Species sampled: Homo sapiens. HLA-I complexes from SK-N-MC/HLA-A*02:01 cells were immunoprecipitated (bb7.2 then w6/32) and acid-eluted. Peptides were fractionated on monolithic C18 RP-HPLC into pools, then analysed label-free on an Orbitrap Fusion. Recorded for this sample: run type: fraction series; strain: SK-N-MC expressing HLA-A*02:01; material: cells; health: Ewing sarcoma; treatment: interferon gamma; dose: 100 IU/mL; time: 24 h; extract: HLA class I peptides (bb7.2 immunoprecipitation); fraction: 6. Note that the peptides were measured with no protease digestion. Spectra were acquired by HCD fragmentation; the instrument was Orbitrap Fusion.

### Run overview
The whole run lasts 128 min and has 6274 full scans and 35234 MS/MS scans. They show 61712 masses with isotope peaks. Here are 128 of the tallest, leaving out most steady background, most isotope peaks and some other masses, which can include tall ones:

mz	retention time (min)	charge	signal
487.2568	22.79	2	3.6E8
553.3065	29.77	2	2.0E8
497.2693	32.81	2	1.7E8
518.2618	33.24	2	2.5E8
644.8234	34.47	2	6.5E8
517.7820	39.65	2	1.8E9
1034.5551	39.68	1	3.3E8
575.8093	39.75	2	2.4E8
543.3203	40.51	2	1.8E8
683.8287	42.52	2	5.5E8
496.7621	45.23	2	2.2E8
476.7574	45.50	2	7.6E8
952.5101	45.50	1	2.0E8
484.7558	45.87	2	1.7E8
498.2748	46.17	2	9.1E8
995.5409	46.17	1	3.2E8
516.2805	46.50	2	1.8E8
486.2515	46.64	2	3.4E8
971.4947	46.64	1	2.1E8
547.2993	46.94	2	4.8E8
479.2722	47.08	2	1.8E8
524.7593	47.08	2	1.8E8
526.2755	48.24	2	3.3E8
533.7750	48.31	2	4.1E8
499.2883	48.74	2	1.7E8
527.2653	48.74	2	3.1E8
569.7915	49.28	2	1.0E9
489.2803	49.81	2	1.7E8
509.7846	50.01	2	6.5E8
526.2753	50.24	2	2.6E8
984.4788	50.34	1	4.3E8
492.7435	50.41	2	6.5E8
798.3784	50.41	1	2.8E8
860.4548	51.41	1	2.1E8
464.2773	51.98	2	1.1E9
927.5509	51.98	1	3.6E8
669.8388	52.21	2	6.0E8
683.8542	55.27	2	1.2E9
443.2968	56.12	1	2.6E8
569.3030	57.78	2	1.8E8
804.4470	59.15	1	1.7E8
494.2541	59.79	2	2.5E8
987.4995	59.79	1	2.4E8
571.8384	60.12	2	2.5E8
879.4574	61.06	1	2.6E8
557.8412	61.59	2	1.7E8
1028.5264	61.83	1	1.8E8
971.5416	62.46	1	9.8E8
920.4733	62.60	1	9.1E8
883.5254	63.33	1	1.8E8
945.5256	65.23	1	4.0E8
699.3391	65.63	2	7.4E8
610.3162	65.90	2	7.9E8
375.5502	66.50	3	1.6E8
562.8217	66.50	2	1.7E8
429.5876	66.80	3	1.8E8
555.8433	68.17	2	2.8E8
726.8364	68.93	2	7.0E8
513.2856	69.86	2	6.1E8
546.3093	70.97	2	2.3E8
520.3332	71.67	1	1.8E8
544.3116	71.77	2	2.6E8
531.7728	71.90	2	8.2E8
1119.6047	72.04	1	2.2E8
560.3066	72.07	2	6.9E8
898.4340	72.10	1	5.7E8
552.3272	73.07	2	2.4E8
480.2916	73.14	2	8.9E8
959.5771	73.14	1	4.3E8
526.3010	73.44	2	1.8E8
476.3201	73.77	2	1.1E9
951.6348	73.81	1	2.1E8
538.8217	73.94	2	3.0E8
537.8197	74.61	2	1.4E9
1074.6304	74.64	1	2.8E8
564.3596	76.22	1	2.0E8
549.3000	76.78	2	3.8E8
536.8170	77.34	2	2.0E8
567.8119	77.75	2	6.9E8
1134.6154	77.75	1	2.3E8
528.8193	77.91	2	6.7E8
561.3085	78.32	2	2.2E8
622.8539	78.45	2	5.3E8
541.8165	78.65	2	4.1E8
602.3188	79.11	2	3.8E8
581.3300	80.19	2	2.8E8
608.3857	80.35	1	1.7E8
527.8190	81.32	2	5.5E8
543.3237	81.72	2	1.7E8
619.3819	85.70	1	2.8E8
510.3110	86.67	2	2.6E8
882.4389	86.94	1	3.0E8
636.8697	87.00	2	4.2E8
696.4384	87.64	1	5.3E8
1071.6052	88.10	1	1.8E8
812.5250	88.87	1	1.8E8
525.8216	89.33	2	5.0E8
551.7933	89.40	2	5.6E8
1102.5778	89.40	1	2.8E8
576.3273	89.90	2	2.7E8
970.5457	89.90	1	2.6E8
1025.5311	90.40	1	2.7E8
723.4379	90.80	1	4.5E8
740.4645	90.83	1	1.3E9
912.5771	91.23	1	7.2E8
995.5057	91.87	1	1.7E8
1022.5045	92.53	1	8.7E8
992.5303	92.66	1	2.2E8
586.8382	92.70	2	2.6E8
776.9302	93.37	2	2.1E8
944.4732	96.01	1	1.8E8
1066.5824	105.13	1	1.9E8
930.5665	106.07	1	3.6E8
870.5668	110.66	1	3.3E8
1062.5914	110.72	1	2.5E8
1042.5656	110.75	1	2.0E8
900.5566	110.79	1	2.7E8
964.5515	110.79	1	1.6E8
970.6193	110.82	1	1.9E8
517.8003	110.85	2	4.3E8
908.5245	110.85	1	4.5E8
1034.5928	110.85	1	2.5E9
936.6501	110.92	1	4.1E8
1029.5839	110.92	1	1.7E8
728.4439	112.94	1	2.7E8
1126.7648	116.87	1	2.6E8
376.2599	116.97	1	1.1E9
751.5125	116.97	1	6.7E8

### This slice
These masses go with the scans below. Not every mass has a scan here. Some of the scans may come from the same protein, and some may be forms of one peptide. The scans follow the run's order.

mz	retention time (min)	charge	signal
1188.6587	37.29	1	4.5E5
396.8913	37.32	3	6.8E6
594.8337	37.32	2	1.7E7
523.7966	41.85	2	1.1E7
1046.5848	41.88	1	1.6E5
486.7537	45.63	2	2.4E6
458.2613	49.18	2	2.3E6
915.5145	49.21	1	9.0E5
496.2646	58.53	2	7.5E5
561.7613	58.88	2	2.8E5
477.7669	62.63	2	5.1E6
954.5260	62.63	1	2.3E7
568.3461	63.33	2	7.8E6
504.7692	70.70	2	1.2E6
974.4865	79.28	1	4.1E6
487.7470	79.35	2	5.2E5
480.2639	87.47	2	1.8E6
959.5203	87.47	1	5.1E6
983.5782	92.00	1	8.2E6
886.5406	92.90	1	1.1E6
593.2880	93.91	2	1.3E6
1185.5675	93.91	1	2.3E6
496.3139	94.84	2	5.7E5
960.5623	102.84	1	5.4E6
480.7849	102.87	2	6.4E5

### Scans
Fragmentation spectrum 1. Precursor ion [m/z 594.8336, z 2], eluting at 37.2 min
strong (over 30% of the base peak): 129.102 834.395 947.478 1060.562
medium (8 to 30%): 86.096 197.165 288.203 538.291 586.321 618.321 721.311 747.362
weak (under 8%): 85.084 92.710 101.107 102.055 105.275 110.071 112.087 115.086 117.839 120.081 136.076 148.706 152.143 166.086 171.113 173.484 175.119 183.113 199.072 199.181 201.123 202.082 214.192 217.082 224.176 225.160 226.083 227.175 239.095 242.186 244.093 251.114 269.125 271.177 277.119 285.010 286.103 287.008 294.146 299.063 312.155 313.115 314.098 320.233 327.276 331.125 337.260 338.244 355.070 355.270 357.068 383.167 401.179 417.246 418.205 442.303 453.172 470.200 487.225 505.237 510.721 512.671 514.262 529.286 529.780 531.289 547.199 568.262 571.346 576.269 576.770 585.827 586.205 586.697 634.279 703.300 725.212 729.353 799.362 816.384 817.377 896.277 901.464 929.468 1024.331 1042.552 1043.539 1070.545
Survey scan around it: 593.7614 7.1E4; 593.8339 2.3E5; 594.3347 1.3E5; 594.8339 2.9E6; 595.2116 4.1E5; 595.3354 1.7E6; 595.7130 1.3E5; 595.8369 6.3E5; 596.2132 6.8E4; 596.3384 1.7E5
Ions assigned:
- immonium L/I, 86.10
- a1, 101.11
- immonium E, 102.06
- immonium R-NH3, 112.09
- internal LS-H2O, 183.11
- internal SE-H2O, 199.07
- internal LL-CO, 199.18
- internal LS, 201.12
- internal SN, 202.08
- a2, 214.19
- internal SE, 217.08
- b2-H2O, 224.18
- b2-NH3, 225.16
- internal NE-H2O, 226.08
- internal LL, 227.18
- b2, 242.19
- internal NE, 244.09
- y2-NH3, 271.18
- y2, 288.20
- internal ESN-H2O, 313.12
- a3, 327.28
- internal ESN, 331.13
- b3-H2O, 337.26
- b3-NH3, 338.24
- b3, 355.27
- y3, 417.25
- b4, 442.30
- internal SNER, 487.23
- y4-NH3, 514.26
- b9^2+, 529.29
- y4, 531.29
- b5, 571.35
- precursor-H2O^2+, 585.83
- precursor-NH3^2+, 586.32
- y5, 618.32
- y6-H2O, 729.35
- y6, 747.36
- y7-H2O, 816.38
- y7, 834.40
- b8, 901.46
- y8-H2O, 929.47
- y8, 947.48
- y9-H2O, 1042.55
- y9-NH3, 1043.54
- y9, 1060.56
Possible peptides:
- KLLSESNERL (near certain, 99%)
From: Liprin-alpha-1 (PPFIA1, Q13136) (or a close relative)

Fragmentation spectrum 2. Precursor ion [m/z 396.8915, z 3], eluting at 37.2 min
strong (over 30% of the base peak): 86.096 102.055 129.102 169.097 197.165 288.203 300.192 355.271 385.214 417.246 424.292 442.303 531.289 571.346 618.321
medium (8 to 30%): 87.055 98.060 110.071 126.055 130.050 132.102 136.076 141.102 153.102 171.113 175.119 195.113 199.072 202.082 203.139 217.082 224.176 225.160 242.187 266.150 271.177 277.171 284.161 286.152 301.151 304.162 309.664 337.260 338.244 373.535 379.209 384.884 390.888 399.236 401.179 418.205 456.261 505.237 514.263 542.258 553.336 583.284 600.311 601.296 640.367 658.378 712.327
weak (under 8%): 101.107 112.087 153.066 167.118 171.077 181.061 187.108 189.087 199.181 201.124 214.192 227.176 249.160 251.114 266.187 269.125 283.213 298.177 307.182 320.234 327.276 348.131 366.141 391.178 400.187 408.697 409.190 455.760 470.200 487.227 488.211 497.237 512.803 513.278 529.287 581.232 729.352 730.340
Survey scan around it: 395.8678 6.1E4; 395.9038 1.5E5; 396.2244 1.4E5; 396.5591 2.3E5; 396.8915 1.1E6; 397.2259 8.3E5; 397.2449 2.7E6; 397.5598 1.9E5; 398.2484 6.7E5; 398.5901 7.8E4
Same neutral mass as scan 1, in a different charge state and at about the same time. The peaks in common include scan 1's b3, b4, b5, b9^2+, y2, y3, y4 and y5.
Ions assigned:
- immonium L/I, 86.10
- immonium N, 87.06
- a1, 101.11
- immonium E, 102.06
- immonium R-NH3, 112.09
- y1, 132.10
- internal SE-CO, 189.09
- internal SE-H2O, 199.07
- internal LL-CO, 199.18
- internal LS, 201.12
- internal SN, 202.08
- a2, 214.19
- internal SE, 217.08
- b2-H2O, 224.18
- b2-NH3, 225.16
- internal LL, 227.18
- b2, 242.19
- y4^2+, 266.15
- y2-NH3, 271.18
- b5-H2O^2+, 277.17
- internal ER, 286.15
- y2, 288.20
- y5-NH3^2+, 301.15
- y5^2+, 309.66
- a3, 327.28
- b3-H2O, 337.26
- b3-NH3, 338.24
- b3, 355.27
- precursor-H2O^3+, 390.89
- y3-H2O, 399.24
- y7-H2O^2+, 408.70
- y7-NH3^2+, 409.19
- y3, 417.25
- b4-H2O, 424.29
- b4, 442.30
- internal SNER, 487.23
- y4-H2O, 513.28
- y4-NH3, 514.26
- b9^2+, 529.29
- y4, 531.29
- b5-H2O, 553.34
- b5, 571.35
- y5-H2O, 600.31
- y5-NH3, 601.30
- y5, 618.32
- b6-H2O, 640.37
- b6, 658.38
- y6-H2O, 729.35
- y6-NH3, 730.34
Possible peptides:
- KLLSESNERL (near certain, 99%)
From: Liprin-alpha-1 (PPFIA1, Q13136) (or a close relative)

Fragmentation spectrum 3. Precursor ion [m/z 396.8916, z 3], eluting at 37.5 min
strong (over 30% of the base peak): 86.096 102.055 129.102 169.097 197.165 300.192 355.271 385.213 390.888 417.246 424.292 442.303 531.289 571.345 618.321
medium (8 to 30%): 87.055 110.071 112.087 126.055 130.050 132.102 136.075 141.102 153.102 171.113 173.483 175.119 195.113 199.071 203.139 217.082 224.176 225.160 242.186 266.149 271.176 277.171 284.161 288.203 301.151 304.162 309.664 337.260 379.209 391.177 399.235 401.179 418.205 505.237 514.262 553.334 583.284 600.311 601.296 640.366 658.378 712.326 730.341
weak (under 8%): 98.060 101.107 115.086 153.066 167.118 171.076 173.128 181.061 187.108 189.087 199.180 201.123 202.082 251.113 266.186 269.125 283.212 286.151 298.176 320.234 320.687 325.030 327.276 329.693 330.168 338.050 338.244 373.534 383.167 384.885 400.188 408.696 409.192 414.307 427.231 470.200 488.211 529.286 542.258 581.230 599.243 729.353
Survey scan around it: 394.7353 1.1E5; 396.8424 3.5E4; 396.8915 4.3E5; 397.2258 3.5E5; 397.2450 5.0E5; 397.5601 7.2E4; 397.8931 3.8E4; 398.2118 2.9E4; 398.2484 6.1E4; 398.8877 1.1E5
The same precursor as scan 2 and at about the same time. Shared peaks include scan 2's b9^2+, y1, y2, y3, y4, y4^2+, y5 and y5^2+.
Ions assigned:
- immonium L/I, 86.10
- immonium N, 87.06
- a1, 101.11
- immonium E, 102.06
- immonium R-NH3, 112.09
- y1, 132.10
- internal LS-CO, 173.13
- internal SE-CO, 189.09
- internal SE-H2O, 199.07
- internal LS, 201.12
- internal SN, 202.08
- internal SE, 217.08
- b2-H2O, 224.18
- b2-NH3, 225.16
- b2, 242.19
- y4^2+, 266.15
- y2-NH3, 271.18
- b5-H2O^2+, 277.17
- internal ER, 286.15
- y2, 288.20
- y5-NH3^2+, 301.15
- y5^2+, 309.66
- b6-H2O^2+, 320.69
- a3, 327.28
- b6^2+, 329.69
- internal LSE, 330.17
- b3-H2O, 337.26
- b3-NH3, 338.24
- b3, 355.27
- precursor-H2O^3+, 390.89
- y3-H2O, 399.24
- y7-H2O^2+, 408.70
- y7-NH3^2+, 409.19
- a4, 414.31
- y3, 417.25
- b4-H2O, 424.29
- b4, 442.30
- y4-NH3, 514.26
- b9^2+, 529.29
- y4, 531.29
- b5-H2O, 553.33
- b5, 571.35
- y5-H2O, 600.31
- y5-NH3, 601.30
- y5, 618.32
- b6-H2O, 640.37
- b6, 658.38
- y6-H2O, 729.35
- y6-NH3, 730.34
Possible peptides:
- KLLSESNERL (near certain, 99%)
From: Liprin-alpha-1 (PPFIA1, Q13136) (or a close relative)

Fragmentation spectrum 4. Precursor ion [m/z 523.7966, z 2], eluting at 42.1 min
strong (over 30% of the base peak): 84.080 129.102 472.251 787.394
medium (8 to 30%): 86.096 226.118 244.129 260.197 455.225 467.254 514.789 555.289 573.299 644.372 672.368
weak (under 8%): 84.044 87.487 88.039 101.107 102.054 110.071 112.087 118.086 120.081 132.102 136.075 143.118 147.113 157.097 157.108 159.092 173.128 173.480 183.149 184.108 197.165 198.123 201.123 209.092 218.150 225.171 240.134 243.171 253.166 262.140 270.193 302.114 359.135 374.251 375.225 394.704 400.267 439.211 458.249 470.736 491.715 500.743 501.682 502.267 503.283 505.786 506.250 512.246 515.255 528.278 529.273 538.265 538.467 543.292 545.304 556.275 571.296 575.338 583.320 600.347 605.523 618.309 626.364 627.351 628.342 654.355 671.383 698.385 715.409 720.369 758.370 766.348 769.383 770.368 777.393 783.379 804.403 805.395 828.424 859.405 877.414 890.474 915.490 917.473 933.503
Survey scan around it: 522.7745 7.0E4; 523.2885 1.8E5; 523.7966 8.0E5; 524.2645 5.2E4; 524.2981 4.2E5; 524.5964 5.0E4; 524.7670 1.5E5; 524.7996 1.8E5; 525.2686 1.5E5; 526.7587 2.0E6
Ions assigned:
- immonium K-NH3, 84.08
- immonium L/I, 86.10
- immonium D, 88.04
- immonium K, 101.11
- immonium R-NH3, 112.09
- y1, 132.10
- y2-NH3, 243.17
- b2-NH3, 253.17
- y2, 260.20
- b2, 270.19
- y3, 375.23
- b4-NH3, 455.23
- b8^2+, 458.25
- b4, 472.25
- precursor-H2O^2+, 514.79
- a5, 545.30
- b5-H2O, 555.29
- b5-NH3, 556.28
- b5, 573.30
- y5, 575.34
- a6, 644.37
- b6-H2O, 654.36
- b6, 672.37
- b7-H2O, 769.38
- b7-NH3, 770.37
- y7, 777.39
- b7, 787.39
- b8, 915.49
Possible peptides:
- RLSDTVDKL (near certain, 99%)
From: Liprin-alpha-1 (PPFIA1, Q13136)

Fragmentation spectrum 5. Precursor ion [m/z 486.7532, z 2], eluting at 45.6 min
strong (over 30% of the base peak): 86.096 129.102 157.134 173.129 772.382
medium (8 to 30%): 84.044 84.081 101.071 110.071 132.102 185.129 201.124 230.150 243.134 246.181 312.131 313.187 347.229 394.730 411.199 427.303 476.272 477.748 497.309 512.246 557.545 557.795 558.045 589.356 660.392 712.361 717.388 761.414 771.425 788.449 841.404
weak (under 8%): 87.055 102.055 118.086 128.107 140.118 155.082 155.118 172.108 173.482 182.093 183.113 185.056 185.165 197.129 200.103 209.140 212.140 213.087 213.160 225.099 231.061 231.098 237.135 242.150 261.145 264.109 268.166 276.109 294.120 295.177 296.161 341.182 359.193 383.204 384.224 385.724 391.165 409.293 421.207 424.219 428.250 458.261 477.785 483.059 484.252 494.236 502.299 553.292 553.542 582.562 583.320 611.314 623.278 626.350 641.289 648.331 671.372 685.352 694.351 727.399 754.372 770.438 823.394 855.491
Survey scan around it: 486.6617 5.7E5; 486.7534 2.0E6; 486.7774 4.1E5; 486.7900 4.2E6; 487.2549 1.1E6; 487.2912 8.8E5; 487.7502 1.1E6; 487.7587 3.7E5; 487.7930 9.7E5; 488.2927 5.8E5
Ions assigned:
- immonium E-H2O, 84.04
- immonium L/I, 86.10
- immonium E, 102.06
- immonium H, 110.07
- y1, 132.10
- a2, 173.13
- b2-H2O, 183.11
- b2, 201.12
- y2-H2O, 243.13
- y2, 261.15
- internal SSH-H2O, 294.12
- internal SSH, 312.13
- internal SSHV, 411.20
- b8^2+, 421.21
- precursor-H2O^2+, 477.75
- a5, 484.25
- b5-H2O, 494.24
- b5, 512.25
- a6, 583.32
- b6, 611.31
- y6, 685.35
- b7-H2O, 694.35
- b7, 712.36
- y7-H2O, 754.37
- y7, 772.38
- b8-H2O, 823.39
- b8, 841.40
Possible peptides:
- SLSSHVTEL (near certain, 99%)
From: Liprin-alpha-1 (PPFIA1, Q13136)
Further peaks fit a co-eluting peptide: ALQAIETKV (2+, m/z 486.79): y1 118.09, b2 185.13, y2 246.18, b3 313.19, y3 347.23, b4 384.22, y4 476.27, b5 497.31, y5 589.36, b6 626.35, y6 660.39, b7 727.40, y7 788.45, b8 855.49

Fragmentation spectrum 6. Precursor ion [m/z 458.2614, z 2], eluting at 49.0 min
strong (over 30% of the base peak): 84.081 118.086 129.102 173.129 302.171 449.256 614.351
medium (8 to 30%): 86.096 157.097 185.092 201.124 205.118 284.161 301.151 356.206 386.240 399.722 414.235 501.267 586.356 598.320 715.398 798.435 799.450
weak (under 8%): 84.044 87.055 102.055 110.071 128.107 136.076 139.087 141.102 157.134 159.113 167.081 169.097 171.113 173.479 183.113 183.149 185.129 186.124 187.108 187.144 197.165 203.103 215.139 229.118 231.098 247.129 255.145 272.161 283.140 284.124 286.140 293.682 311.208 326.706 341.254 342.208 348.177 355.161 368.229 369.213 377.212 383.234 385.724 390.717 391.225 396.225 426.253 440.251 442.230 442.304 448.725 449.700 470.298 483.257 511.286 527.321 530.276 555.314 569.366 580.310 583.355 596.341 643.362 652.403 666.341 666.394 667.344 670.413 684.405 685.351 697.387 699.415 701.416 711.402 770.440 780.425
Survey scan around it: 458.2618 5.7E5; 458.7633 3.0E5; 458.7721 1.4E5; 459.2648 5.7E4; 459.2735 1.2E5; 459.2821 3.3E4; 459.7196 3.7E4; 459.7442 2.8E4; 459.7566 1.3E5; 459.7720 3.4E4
Ions assigned:
- immonium K-NH3, 84.08
- immonium L/I, 86.10
- y1, 118.09
- internal PS-CO, 157.10
- internal PS-H2O, 167.08
- a2, 173.13
- b2-H2O, 183.11
- internal PS, 185.09
- internal KG, 186.12
- y2-H2O, 187.11
- b2, 201.12
- y2, 205.12
- internal DI, 229.12
- y3-H2O, 284.16
- internal GDI, 286.14
- internal KGD, 301.15
- y3, 302.17
- b3-H2O, 311.21
- b7^2+, 356.21
- b4-H2O, 368.23
- b4-NH3, 369.21
- b4, 386.24
- b8-H2O^2+, 390.72
- b8^2+, 399.72
- internal IKGD, 414.24
- precursor-H2O^2+, 449.26
- b5-H2O, 483.26
- b5, 501.27
- a6, 586.36
- b6-H2O, 596.34
- b6, 614.35
- y7-H2O, 697.39
- b7, 711.40
- y7, 715.40
- a8, 770.44
- b8-H2O, 780.43
- b8, 798.44
Possible peptides:
- SIKGDIPSV (near certain, 99%)
From: BRCA1-associated RING domain protein 1 (BARD1, Q99728)

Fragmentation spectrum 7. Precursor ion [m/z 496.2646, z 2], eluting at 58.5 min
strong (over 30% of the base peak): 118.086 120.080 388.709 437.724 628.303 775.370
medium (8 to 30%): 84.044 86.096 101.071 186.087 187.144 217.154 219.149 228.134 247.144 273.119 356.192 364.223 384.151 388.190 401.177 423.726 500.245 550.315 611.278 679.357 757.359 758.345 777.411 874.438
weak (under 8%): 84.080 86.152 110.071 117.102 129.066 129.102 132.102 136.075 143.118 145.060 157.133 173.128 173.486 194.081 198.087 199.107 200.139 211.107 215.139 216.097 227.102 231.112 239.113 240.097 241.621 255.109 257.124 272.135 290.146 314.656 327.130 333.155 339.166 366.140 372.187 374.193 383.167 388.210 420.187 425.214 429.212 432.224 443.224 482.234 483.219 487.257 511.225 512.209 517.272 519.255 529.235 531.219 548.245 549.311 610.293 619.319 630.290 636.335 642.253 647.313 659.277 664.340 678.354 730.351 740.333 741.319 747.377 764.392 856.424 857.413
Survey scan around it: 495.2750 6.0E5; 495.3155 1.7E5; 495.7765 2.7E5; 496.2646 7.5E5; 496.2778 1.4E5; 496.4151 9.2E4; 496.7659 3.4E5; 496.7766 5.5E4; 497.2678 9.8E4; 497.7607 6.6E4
Ions assigned:
- immonium Q-NH3, 84.04
- immonium Q, 101.07
- y1, 118.09
- immonium F, 120.08
- internal SG, 145.06
- internal GQ, 186.09
- internal QS-H2O, 198.09
- a2, 200.14
- b2-NH3, 211.11
- internal QS, 216.10
- y2, 217.15
- internal FV-CO, 219.15
- b2, 228.13
- internal FV, 247.14
- internal QSG-H2O, 255.11
- internal QQ, 257.12
- internal QSG, 273.12
- internal GQF, 333.16
- b3-NH3, 339.17
- b3, 356.19
- y3, 364.22
- internal QQSG, 401.18
- internal SGQF, 420.19
- b4-H2O, 425.21
- internal GQFV, 432.22
- b4, 443.22
- b5-H2O, 482.23
- b5-NH3, 483.22
- precursor-H2O^2+, 487.26
- b5, 500.25
- b6-H2O, 610.29
- b6-NH3, 611.28
- b6, 628.30
- y6, 636.34
- a7, 747.38
- b7-H2O, 757.36
- b7-NH3, 758.35
- y7, 764.39
- b7, 775.37
- b8-H2O, 856.42
- b8-NH3, 857.41
- b8, 874.44
Possible peptides:
- VQQSGQFVV (very likely, 95%)
From: Protein Jumonji (JARID2, Q92833)

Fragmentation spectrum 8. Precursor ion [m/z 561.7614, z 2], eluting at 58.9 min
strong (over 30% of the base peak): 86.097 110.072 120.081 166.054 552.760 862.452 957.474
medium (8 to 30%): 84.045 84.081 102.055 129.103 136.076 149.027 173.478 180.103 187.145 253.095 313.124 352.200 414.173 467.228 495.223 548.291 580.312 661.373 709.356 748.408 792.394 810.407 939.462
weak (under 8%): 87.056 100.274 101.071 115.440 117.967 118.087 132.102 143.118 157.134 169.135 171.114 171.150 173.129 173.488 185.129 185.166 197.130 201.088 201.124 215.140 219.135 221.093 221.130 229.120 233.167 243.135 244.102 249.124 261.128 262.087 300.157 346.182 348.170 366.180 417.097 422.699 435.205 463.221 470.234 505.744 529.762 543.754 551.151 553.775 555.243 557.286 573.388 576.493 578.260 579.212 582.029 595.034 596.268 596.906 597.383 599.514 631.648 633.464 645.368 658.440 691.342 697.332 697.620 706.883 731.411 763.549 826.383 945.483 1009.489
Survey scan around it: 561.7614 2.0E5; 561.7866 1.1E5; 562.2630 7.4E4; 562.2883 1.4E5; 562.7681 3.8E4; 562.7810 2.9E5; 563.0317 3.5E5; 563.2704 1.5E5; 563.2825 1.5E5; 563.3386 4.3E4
Ions assigned:
- immonium E-H2O, 84.05
- immonium L/I, 86.10
- immonium E, 102.06
- immonium H, 110.07
- immonium F, 120.08
- y1, 166.05
- a2, 187.15
- b2-H2O, 197.13
- internal DL-CO, 201.12
- b2, 215.14
- internal DL, 229.12
- internal LE, 243.14
- y2-CH4SO, 249.12
- internal HD, 253.10
- y2, 313.12
- b3, 352.20
- internal LHD, 366.18
- y3, 414.17
- b4, 467.23
- b8-H2O^2+, 470.23
- internal HDLE, 495.22
- precursor-CH4SO^2+, 529.76
- precursor-H2O^2+, 552.76
- b5, 580.31
- b6-H2O, 691.34
- b6, 709.36
- b7-H2O, 792.39
- b7, 810.41
- b8-H2O, 939.46
- b8, 957.47
Possible peptides:
- TLHDLETFM(+15.99) (near certain, 99%)
From: Peptide chain release factor 1-like, mitochondrial (MTRF1L, Q9UGC7)

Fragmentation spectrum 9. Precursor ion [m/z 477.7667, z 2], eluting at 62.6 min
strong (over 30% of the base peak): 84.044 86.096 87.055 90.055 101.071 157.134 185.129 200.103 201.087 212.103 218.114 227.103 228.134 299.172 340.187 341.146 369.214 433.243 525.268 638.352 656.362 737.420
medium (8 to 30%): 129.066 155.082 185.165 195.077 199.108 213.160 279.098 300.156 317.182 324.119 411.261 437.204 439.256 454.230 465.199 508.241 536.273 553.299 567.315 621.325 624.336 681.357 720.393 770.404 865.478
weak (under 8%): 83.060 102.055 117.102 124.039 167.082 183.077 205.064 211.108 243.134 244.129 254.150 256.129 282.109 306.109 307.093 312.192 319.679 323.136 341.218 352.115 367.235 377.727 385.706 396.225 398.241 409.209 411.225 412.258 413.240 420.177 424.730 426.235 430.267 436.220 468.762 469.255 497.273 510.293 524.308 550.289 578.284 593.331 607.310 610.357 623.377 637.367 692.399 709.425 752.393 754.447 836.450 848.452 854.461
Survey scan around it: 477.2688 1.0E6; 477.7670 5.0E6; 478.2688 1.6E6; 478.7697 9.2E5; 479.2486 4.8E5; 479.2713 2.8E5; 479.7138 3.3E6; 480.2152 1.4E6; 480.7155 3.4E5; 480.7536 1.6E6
Ions assigned:
- immonium E-H2O, 84.04
- immonium L/I, 86.10
- immonium N, 87.06
- y1, 90.06
- immonium Q, 101.07
- immonium E, 102.06
- a2, 157.13
- b2, 185.13
- internal LV-CO, 185.17
- internal PE-CO, 199.11
- y2-H2O, 200.10
- y2-NH3, 201.09
- internal NP, 212.10
- internal LV, 213.16
- y2, 218.11
- internal PE, 227.10
- internal LN, 228.13
- internal EL, 243.13
- b3, 299.17
- y3-NH3, 300.16
- y3, 317.18
- internal NPE-H2O, 323.14
- internal PEL, 340.19
- internal NPE, 341.15
- internal LVQ, 341.22
- b4, 396.23
- y4-H2O, 412.26
- y4-NH3, 413.24
- y4, 430.27
- internal PELV, 439.26
- internal LNPE, 454.23
- precursor-H2O^2+, 468.76
- precursor-NH3^2+, 469.26
- a5, 497.27
- b5-NH3, 508.24
- b5, 525.27
- internal PELVQ, 567.32
- a6, 610.36
- b6-NH3, 621.33
- b6, 638.35
- y6, 656.36
- a7, 709.43
- b7-NH3, 720.39
- b7, 737.42
- y7-H2O, 752.39
- y7, 770.40
- b8-NH3, 848.45
- b8, 865.48
Possible peptides:
- ALNPELVQA (near certain, 99%)
From: Hepatocyte growth factor receptor (MET, P08581)

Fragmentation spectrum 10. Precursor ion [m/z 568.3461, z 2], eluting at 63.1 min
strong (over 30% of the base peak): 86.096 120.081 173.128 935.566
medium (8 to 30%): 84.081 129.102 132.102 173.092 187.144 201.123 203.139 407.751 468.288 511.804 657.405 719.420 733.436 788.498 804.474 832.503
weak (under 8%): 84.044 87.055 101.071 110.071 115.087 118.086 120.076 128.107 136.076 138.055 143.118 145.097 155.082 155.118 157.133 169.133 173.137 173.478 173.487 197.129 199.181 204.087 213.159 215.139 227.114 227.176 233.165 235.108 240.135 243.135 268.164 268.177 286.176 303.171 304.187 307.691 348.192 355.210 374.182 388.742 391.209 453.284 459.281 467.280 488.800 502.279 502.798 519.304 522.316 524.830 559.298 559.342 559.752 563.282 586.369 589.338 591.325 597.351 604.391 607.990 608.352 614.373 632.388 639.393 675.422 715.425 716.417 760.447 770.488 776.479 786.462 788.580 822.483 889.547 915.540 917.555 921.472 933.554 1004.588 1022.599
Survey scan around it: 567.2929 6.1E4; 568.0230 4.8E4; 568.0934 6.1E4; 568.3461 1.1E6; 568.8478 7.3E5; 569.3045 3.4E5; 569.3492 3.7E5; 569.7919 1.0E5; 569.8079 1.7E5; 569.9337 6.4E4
Ions assigned:
- immonium K-NH3, 84.08
- immonium L/I, 86.10
- immonium F, 120.08
- y1, 132.10
- internal TA-CO, 145.10
- internal TA-H2O, 155.08
- internal TA, 173.09
- a2, 173.13
- internal LT-CO, 187.14
- internal LT-H2O, 197.13
- b2, 201.12
- y2, 203.14
- internal LT, 215.14
- internal FS, 235.11
- y3-H2O, 286.18
- y3, 304.19
- b3, 348.19
- internal FSR, 391.21
- b7-H2O^2+, 407.75
- y8-H2O^2+, 459.28
- b8^2+, 467.28
- y8^2+, 468.29
- b9^2+, 502.80
- internal FSRK, 519.30
- y9^2+, 524.83
- precursor-H2O^2+, 559.34
- b5, 591.33
- b6, 719.42
- y7-H2O, 770.49
- y7, 788.50
- b7, 832.50
- b8-H2O, 915.54
- y8-H2O, 917.56
- b8, 933.55
- y8, 935.57
- b9, 1004.59
Possible peptides:
- SLFSRKLTAL (near certain, 99%)
From: DNA mismatch repair protein Msh3 (MSH3, P20585)

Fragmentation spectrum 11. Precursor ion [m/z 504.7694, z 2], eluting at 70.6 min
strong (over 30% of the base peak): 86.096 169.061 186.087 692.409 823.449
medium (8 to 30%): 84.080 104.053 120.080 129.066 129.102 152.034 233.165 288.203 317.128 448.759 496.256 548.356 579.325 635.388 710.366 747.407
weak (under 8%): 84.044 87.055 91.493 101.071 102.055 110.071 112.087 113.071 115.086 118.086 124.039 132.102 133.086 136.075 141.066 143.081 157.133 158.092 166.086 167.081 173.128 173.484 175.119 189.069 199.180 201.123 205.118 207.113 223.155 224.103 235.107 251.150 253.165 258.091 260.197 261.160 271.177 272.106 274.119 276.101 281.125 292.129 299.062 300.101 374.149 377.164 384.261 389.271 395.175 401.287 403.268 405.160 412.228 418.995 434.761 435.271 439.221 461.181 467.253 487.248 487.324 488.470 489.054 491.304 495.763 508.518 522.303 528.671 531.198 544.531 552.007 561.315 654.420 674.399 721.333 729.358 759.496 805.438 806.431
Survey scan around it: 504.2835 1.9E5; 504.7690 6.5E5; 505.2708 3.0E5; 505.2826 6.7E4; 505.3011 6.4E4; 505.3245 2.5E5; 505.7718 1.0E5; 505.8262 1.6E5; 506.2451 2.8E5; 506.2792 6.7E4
Ions assigned:
- immonium Q-NH3, 84.04
- immonium L/I, 86.10
- immonium Q, 101.07
- immonium M, 104.05
- immonium R-NH3, 112.09
- immonium F, 120.08
- y1, 132.10
- a2, 158.09
- b2-NH3, 169.06
- b2, 186.09
- internal MG, 189.07
- internal SF-CO, 207.11
- internal FI-CO, 233.17
- internal SF, 235.11
- internal MGS-H2O, 258.09
- internal FI, 261.16
- y2-NH3, 271.18
- internal GSF-H2O, 274.12
- internal MGS, 276.10
- y2, 288.20
- internal GSF, 292.13
- b3-NH3, 300.10
- b3, 317.13
- b4, 374.15
- y3-NH3, 384.26
- y3, 401.29
- y7^2+, 412.23
- b8^2+, 439.22
- b5, 461.18
- y8-H2O^2+, 467.25
- precursor-H2O^2+, 495.76
- precursor-NH3^2+, 496.26
- y4, 548.36
- y5, 635.39
- y6-H2O, 674.40
- y6, 692.41
- b7, 721.33
- y7-H2O, 805.44
- y7, 823.45
Possible peptides:
- GQMGSFIRL (near certain, 99%)
From: mRNA export factor GLE1 (GLE1, Q53GS7)

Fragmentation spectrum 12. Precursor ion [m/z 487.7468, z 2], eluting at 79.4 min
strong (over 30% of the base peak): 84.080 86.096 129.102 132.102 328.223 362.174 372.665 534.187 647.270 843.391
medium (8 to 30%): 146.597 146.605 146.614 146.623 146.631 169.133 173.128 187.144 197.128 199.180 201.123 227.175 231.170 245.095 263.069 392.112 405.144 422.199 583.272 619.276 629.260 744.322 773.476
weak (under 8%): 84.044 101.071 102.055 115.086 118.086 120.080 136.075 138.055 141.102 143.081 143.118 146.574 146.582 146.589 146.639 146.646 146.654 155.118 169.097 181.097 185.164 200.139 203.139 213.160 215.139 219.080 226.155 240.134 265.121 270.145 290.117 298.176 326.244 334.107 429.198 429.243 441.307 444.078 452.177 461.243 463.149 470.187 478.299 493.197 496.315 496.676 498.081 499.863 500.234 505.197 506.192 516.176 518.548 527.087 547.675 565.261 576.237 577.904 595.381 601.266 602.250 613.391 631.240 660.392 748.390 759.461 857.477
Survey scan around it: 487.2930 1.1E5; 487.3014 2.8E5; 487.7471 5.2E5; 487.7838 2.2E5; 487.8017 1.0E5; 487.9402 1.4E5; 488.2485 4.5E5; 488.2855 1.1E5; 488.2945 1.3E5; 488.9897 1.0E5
Ions assigned:
- immonium E-H2O, 84.04
- immonium L/I, 86.10
- immonium E, 102.06
- a2, 115.09
- y1, 132.10
- b2, 143.08
- y2-H2O, 213.16
- y2, 231.17
- b3, 290.12
- y3, 328.22
- internal AM(+15.99)D, 334.11
- internal M(+15.99)DE, 392.11
- b4, 405.14
- y4, 441.31
- internal AM(+15.99)DE, 463.15
- b5-CH4SO, 470.19
- internal M(+15.99)DEI, 505.20
- a5, 506.19
- b5-H2O, 516.18
- b5, 534.19
- b6-CH4SO, 583.27
- a6, 619.28
- b6-H2O, 629.26
- b6, 647.27
- b7, 744.32
- b8, 843.39
Possible peptides:
- AAM(+15.99)DEIPVL (near certain, 99%)
From: Protein Jumonji (JARID2, Q92833)

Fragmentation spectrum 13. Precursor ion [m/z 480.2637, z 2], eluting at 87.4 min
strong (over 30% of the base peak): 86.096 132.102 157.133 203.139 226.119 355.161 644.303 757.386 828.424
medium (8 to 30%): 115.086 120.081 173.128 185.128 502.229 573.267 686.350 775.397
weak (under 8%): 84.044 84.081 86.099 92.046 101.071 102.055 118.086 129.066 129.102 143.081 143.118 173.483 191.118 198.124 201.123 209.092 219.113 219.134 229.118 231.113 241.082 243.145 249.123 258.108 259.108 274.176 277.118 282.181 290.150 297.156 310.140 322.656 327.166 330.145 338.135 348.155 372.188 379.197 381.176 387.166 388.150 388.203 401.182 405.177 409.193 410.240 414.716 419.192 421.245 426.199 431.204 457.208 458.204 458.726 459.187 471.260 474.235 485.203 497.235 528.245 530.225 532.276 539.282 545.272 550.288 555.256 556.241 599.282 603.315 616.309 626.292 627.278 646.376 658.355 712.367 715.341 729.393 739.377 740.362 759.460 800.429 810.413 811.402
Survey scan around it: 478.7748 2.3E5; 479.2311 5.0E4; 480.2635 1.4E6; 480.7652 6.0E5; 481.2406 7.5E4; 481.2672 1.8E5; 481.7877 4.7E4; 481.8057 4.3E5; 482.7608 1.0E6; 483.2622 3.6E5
Ions assigned:
- immonium E-H2O, 84.04
- immonium L/I, 86.10
- immonium Q, 101.07
- immonium E, 102.06
- internal AA-CO, 115.09
- immonium F, 120.08
- y1, 132.10
- internal AA, 143.08
- a2, 157.13
- b2, 185.13
- internal FA-CO, 191.12
- internal PQ-CO, 198.12
- y2, 203.14
- internal FA, 219.11
- internal PQ, 226.12
- internal EF-CO, 249.12
- internal QE, 258.11
- internal EF-H2O, 259.11
- y3, 274.18
- internal EF, 277.12
- b3, 282.18
- internal FAA, 290.15
- internal EFA-H2O, 330.15
- internal EFA, 348.16
- internal PQE, 355.16
- internal QEF-H2O, 387.17
- internal QEF, 405.18
- b4, 410.24
- internal EFAA, 419.19
- y4, 421.25
- precursor-H2O^2+, 471.26
- internal PQEF, 502.23
- y5-H2O, 532.28
- b5, 539.28
- y5, 550.29
- internal PQEFA, 573.27
- internal PQEFAA, 644.30
- a6, 658.36
- b6, 686.35
- a7, 729.39
- b7-H2O, 739.38
- b7-NH3, 740.36
- b7, 757.39
- y7, 775.40
- a8, 800.43
- b8-H2O, 810.41
- b8-NH3, 811.40
- b8, 828.42
Possible peptides:
- ALPQEFAAL (near certain, 99%)
From: Liprin-alpha-1 (PPFIA1, Q13136) (or a close relative)

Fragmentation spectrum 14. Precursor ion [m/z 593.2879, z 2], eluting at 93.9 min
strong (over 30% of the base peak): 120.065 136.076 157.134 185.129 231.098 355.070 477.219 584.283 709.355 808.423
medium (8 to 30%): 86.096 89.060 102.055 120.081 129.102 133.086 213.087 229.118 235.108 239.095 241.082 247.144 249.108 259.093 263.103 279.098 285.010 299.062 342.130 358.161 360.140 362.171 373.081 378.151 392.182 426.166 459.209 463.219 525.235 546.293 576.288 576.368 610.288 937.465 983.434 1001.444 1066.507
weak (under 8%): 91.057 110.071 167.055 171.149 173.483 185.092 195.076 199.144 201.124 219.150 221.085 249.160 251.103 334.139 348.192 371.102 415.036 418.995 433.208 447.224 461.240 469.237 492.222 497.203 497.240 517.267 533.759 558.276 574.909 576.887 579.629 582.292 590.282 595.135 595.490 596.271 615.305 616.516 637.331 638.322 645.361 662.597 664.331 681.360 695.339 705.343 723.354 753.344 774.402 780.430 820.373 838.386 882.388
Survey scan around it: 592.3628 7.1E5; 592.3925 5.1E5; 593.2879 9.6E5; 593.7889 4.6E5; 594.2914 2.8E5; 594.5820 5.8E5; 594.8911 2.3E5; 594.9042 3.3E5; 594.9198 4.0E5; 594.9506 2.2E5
Ions assigned:
- immonium L/I, 86.10
- y1-H2O, 102.06
- y1, 120.07
- immonium F, 120.08
- immonium Y, 136.08
- a2, 157.13
- internal VV-CO, 171.15
- b2, 185.13
- internal VV, 199.14
- internal VE-CO, 201.12
- internal FV-CO, 219.15
- internal VE, 229.12
- y2-H2O, 231.10
- internal DF-CO, 235.11
- internal EE-H2O, 241.08
- internal FV, 247.14
- y2, 249.11
- internal YD-CO, 251.10
- internal EE, 259.09
- internal DF, 263.10
- internal YD, 279.10
- b3, 348.19
- internal VEE, 358.16
- y3-H2O, 360.14
- internal DFV, 362.17
- y3, 378.15
- internal LYD, 392.18
- internal YDF, 426.17
- y4-H2O, 459.21
- internal DFVV, 461.24
- b4, 463.22
- y4, 477.22
- internal YDFV, 525.24
- y5-H2O, 558.28
- y5, 576.29
- a5, 582.29
- precursor-H2O^2+, 584.28
- b5, 610.29
- a6, 681.36
- y6-H2O, 705.34
- b6, 709.36
- y6, 723.35
- a7, 780.43
- b7, 808.42
- y7-H2O, 820.37
- y7, 838.39
- b8, 937.47
- y8-H2O, 983.43
- y8, 1001.44
- b9, 1066.51
Possible peptides:
- ALYDFVVEET (near certain, 99%)
From: U11/U12 small nuclear ribonucleoprotein 48 kDa protein (SNRNP48, Q6IEG0)

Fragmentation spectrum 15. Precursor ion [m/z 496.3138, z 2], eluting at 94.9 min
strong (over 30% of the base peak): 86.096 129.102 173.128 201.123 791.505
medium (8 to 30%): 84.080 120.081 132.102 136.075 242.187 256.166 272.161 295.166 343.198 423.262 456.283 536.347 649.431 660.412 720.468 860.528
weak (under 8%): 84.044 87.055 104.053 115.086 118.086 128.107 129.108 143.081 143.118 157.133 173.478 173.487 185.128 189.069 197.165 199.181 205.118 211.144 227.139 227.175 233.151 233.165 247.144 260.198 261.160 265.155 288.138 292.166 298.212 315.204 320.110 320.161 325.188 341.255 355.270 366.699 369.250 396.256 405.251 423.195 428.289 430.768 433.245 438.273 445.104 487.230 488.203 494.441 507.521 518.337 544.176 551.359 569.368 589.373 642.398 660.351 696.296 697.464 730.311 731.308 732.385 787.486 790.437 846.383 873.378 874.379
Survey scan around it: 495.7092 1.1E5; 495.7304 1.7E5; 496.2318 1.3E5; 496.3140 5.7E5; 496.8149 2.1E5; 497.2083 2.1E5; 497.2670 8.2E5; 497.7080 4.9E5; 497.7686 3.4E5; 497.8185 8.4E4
Ions assigned:
- immonium K-NH3, 84.08
- immonium L/I, 86.10
- internal AA-CO, 115.09
- y1, 132.10
- immonium Y, 136.08
- internal AA, 143.08
- internal LA-CO, 157.13
- a2, 173.13
- internal LA, 185.13
- internal II-CO, 199.18
- b2, 201.12
- internal II, 227.18
- internal IK, 242.19
- internal LAA, 256.17
- b3, 272.16
- internal KY, 292.17
- y2, 295.17
- internal AII, 298.21
- a4, 315.20
- b4-H2O, 325.19
- b4, 343.20
- internal IIK, 355.27
- internal LAAI, 369.25
- y7^2+, 396.26
- y3-H2O, 405.25
- y3, 423.26
- a5, 428.29
- b8^2+, 430.77
- b5-H2O, 438.27
- b5, 456.28
- y4-H2O, 518.34
- y4, 536.35
- b6-H2O, 551.36
- b6, 569.37
- y5, 649.43
- b7, 697.46
- y6, 720.47
- y7, 791.51
- b8, 860.53
Possible peptides:
- SLAAIIKYL (near certain, 99%)
From: DNA mismatch repair protein Msh3 (MSH3, P20585)

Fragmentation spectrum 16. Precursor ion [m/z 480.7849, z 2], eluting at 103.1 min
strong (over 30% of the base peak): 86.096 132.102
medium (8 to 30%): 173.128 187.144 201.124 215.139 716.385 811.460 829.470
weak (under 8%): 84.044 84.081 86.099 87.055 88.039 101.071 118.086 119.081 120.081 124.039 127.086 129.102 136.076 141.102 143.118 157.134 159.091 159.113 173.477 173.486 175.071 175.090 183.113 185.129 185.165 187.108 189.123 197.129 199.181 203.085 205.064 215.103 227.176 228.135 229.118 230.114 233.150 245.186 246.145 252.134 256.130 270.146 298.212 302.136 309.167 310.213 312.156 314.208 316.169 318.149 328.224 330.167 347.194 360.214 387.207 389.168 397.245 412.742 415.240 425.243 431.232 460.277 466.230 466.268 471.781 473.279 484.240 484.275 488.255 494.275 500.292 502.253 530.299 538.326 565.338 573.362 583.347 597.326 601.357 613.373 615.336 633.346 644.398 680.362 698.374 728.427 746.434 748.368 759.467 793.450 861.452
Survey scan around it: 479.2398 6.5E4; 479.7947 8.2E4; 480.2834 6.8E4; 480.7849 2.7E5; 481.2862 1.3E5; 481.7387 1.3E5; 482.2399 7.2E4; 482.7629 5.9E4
Ions assigned:
- immonium L/I, 86.10
- immonium D, 88.04
- y1, 132.10
- internal SV-CO, 159.11
- internal LS-CO, 173.13
- internal SS, 175.07
- internal LS-H2O, 183.11
- internal SV, 187.11
- a2, 187.14
- b2-H2O, 197.13
- internal LS, 201.12
- internal VD, 215.10
- b2, 215.14
- y2-H2O, 227.18
- internal DL, 229.12
- y2, 245.19
- internal SVD, 302.14
- b3-H2O, 310.21
- internal LLS, 314.21
- b3, 328.22
- y3, 360.21
- internal SSVD, 389.17
- b4-H2O, 397.25
- precursor-H2O^2+, 471.78
- b5-H2O, 484.28
- a6, 573.36
- b6-H2O, 583.35
- b6, 601.36
- y6-H2O, 615.34
- y6, 633.35
- b7-H2O, 698.37
- b7, 716.39
- y7-H2O, 728.43
- y7, 746.43
- b8-H2O, 811.46
- b8, 829.47
Possible peptides:
- TLLSSVDLL (very likely, 85%)
From: Liprin-alpha-1 (PPFIA1, Q13136)

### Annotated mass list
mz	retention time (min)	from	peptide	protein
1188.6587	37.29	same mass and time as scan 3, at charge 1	KLLSESNERL	PPFIA1 (or a close relative)
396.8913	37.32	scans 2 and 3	KLLSESNERL	PPFIA1 (or a close relative)
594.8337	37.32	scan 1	KLLSESNERL	PPFIA1 (or a close relative)
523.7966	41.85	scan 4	RLSDTVDKL	PPFIA1
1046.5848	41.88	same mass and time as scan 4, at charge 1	RLSDTVDKL	PPFIA1
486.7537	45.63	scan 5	SLSSHVTEL	PPFIA1
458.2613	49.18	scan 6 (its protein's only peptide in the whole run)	SIKGDIPSV	BARD1 (rests on one peptide)
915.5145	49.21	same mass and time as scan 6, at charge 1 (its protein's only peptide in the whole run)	SIKGDIPSV	BARD1 (rests on one peptide)
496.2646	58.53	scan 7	VQQSGQFVV	JARID2
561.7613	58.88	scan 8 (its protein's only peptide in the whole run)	TLHDLETFM(+15.99)	MTRF1L (rests on one peptide)
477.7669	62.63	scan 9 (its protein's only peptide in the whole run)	ALNPELVQA	MET (rests on one peptide)
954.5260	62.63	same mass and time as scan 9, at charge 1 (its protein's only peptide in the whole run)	ALNPELVQA	MET (rests on one peptide)
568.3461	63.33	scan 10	SLFSRKLTAL	MSH3
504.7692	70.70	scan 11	GQMGSFIRL	GLE1
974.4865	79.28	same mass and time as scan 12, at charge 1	AAM(+15.99)DEIPVL	JARID2
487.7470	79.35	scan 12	AAM(+15.99)DEIPVL	JARID2
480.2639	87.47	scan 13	ALPQEFAAL	PPFIA1 (or a close relative)
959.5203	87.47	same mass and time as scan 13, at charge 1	ALPQEFAAL	PPFIA1 (or a close relative)
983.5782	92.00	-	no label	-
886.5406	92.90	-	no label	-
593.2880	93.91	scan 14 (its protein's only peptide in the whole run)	ALYDFVVEET	SNRNP48 (rests on one peptide)
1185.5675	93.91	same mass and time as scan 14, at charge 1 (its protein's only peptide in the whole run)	ALYDFVVEET	SNRNP48 (rests on one peptide)
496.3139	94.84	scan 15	SLAAIIKYL	MSH3
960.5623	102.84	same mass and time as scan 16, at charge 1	TLLSSVDLL	PPFIA1
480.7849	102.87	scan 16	TLLSSVDLL	PPFIA1

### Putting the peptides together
- Scans 1, 2, 3, 4, 5, 13 and 16: 5 peptides of Liprin-alpha-1 (PPFIA1, Q13136). These scans cover residues 85-93, 275-283, 446-462 and 609-617 of its 1202 residues. 2 of the peptides could also come from a close relative.
- Scans 7 and 12: 2 peptides of Protein Jumonji (JARID2, Q92833). These scans cover residues 552-560 and 1001-1009 of its 1246 residues.
- Scans 10 and 15: 2 peptides of DNA mismatch repair protein Msh3 (MSH3, P20585). These scans cover residues 324-333 and 502-510 of its 1137 residues.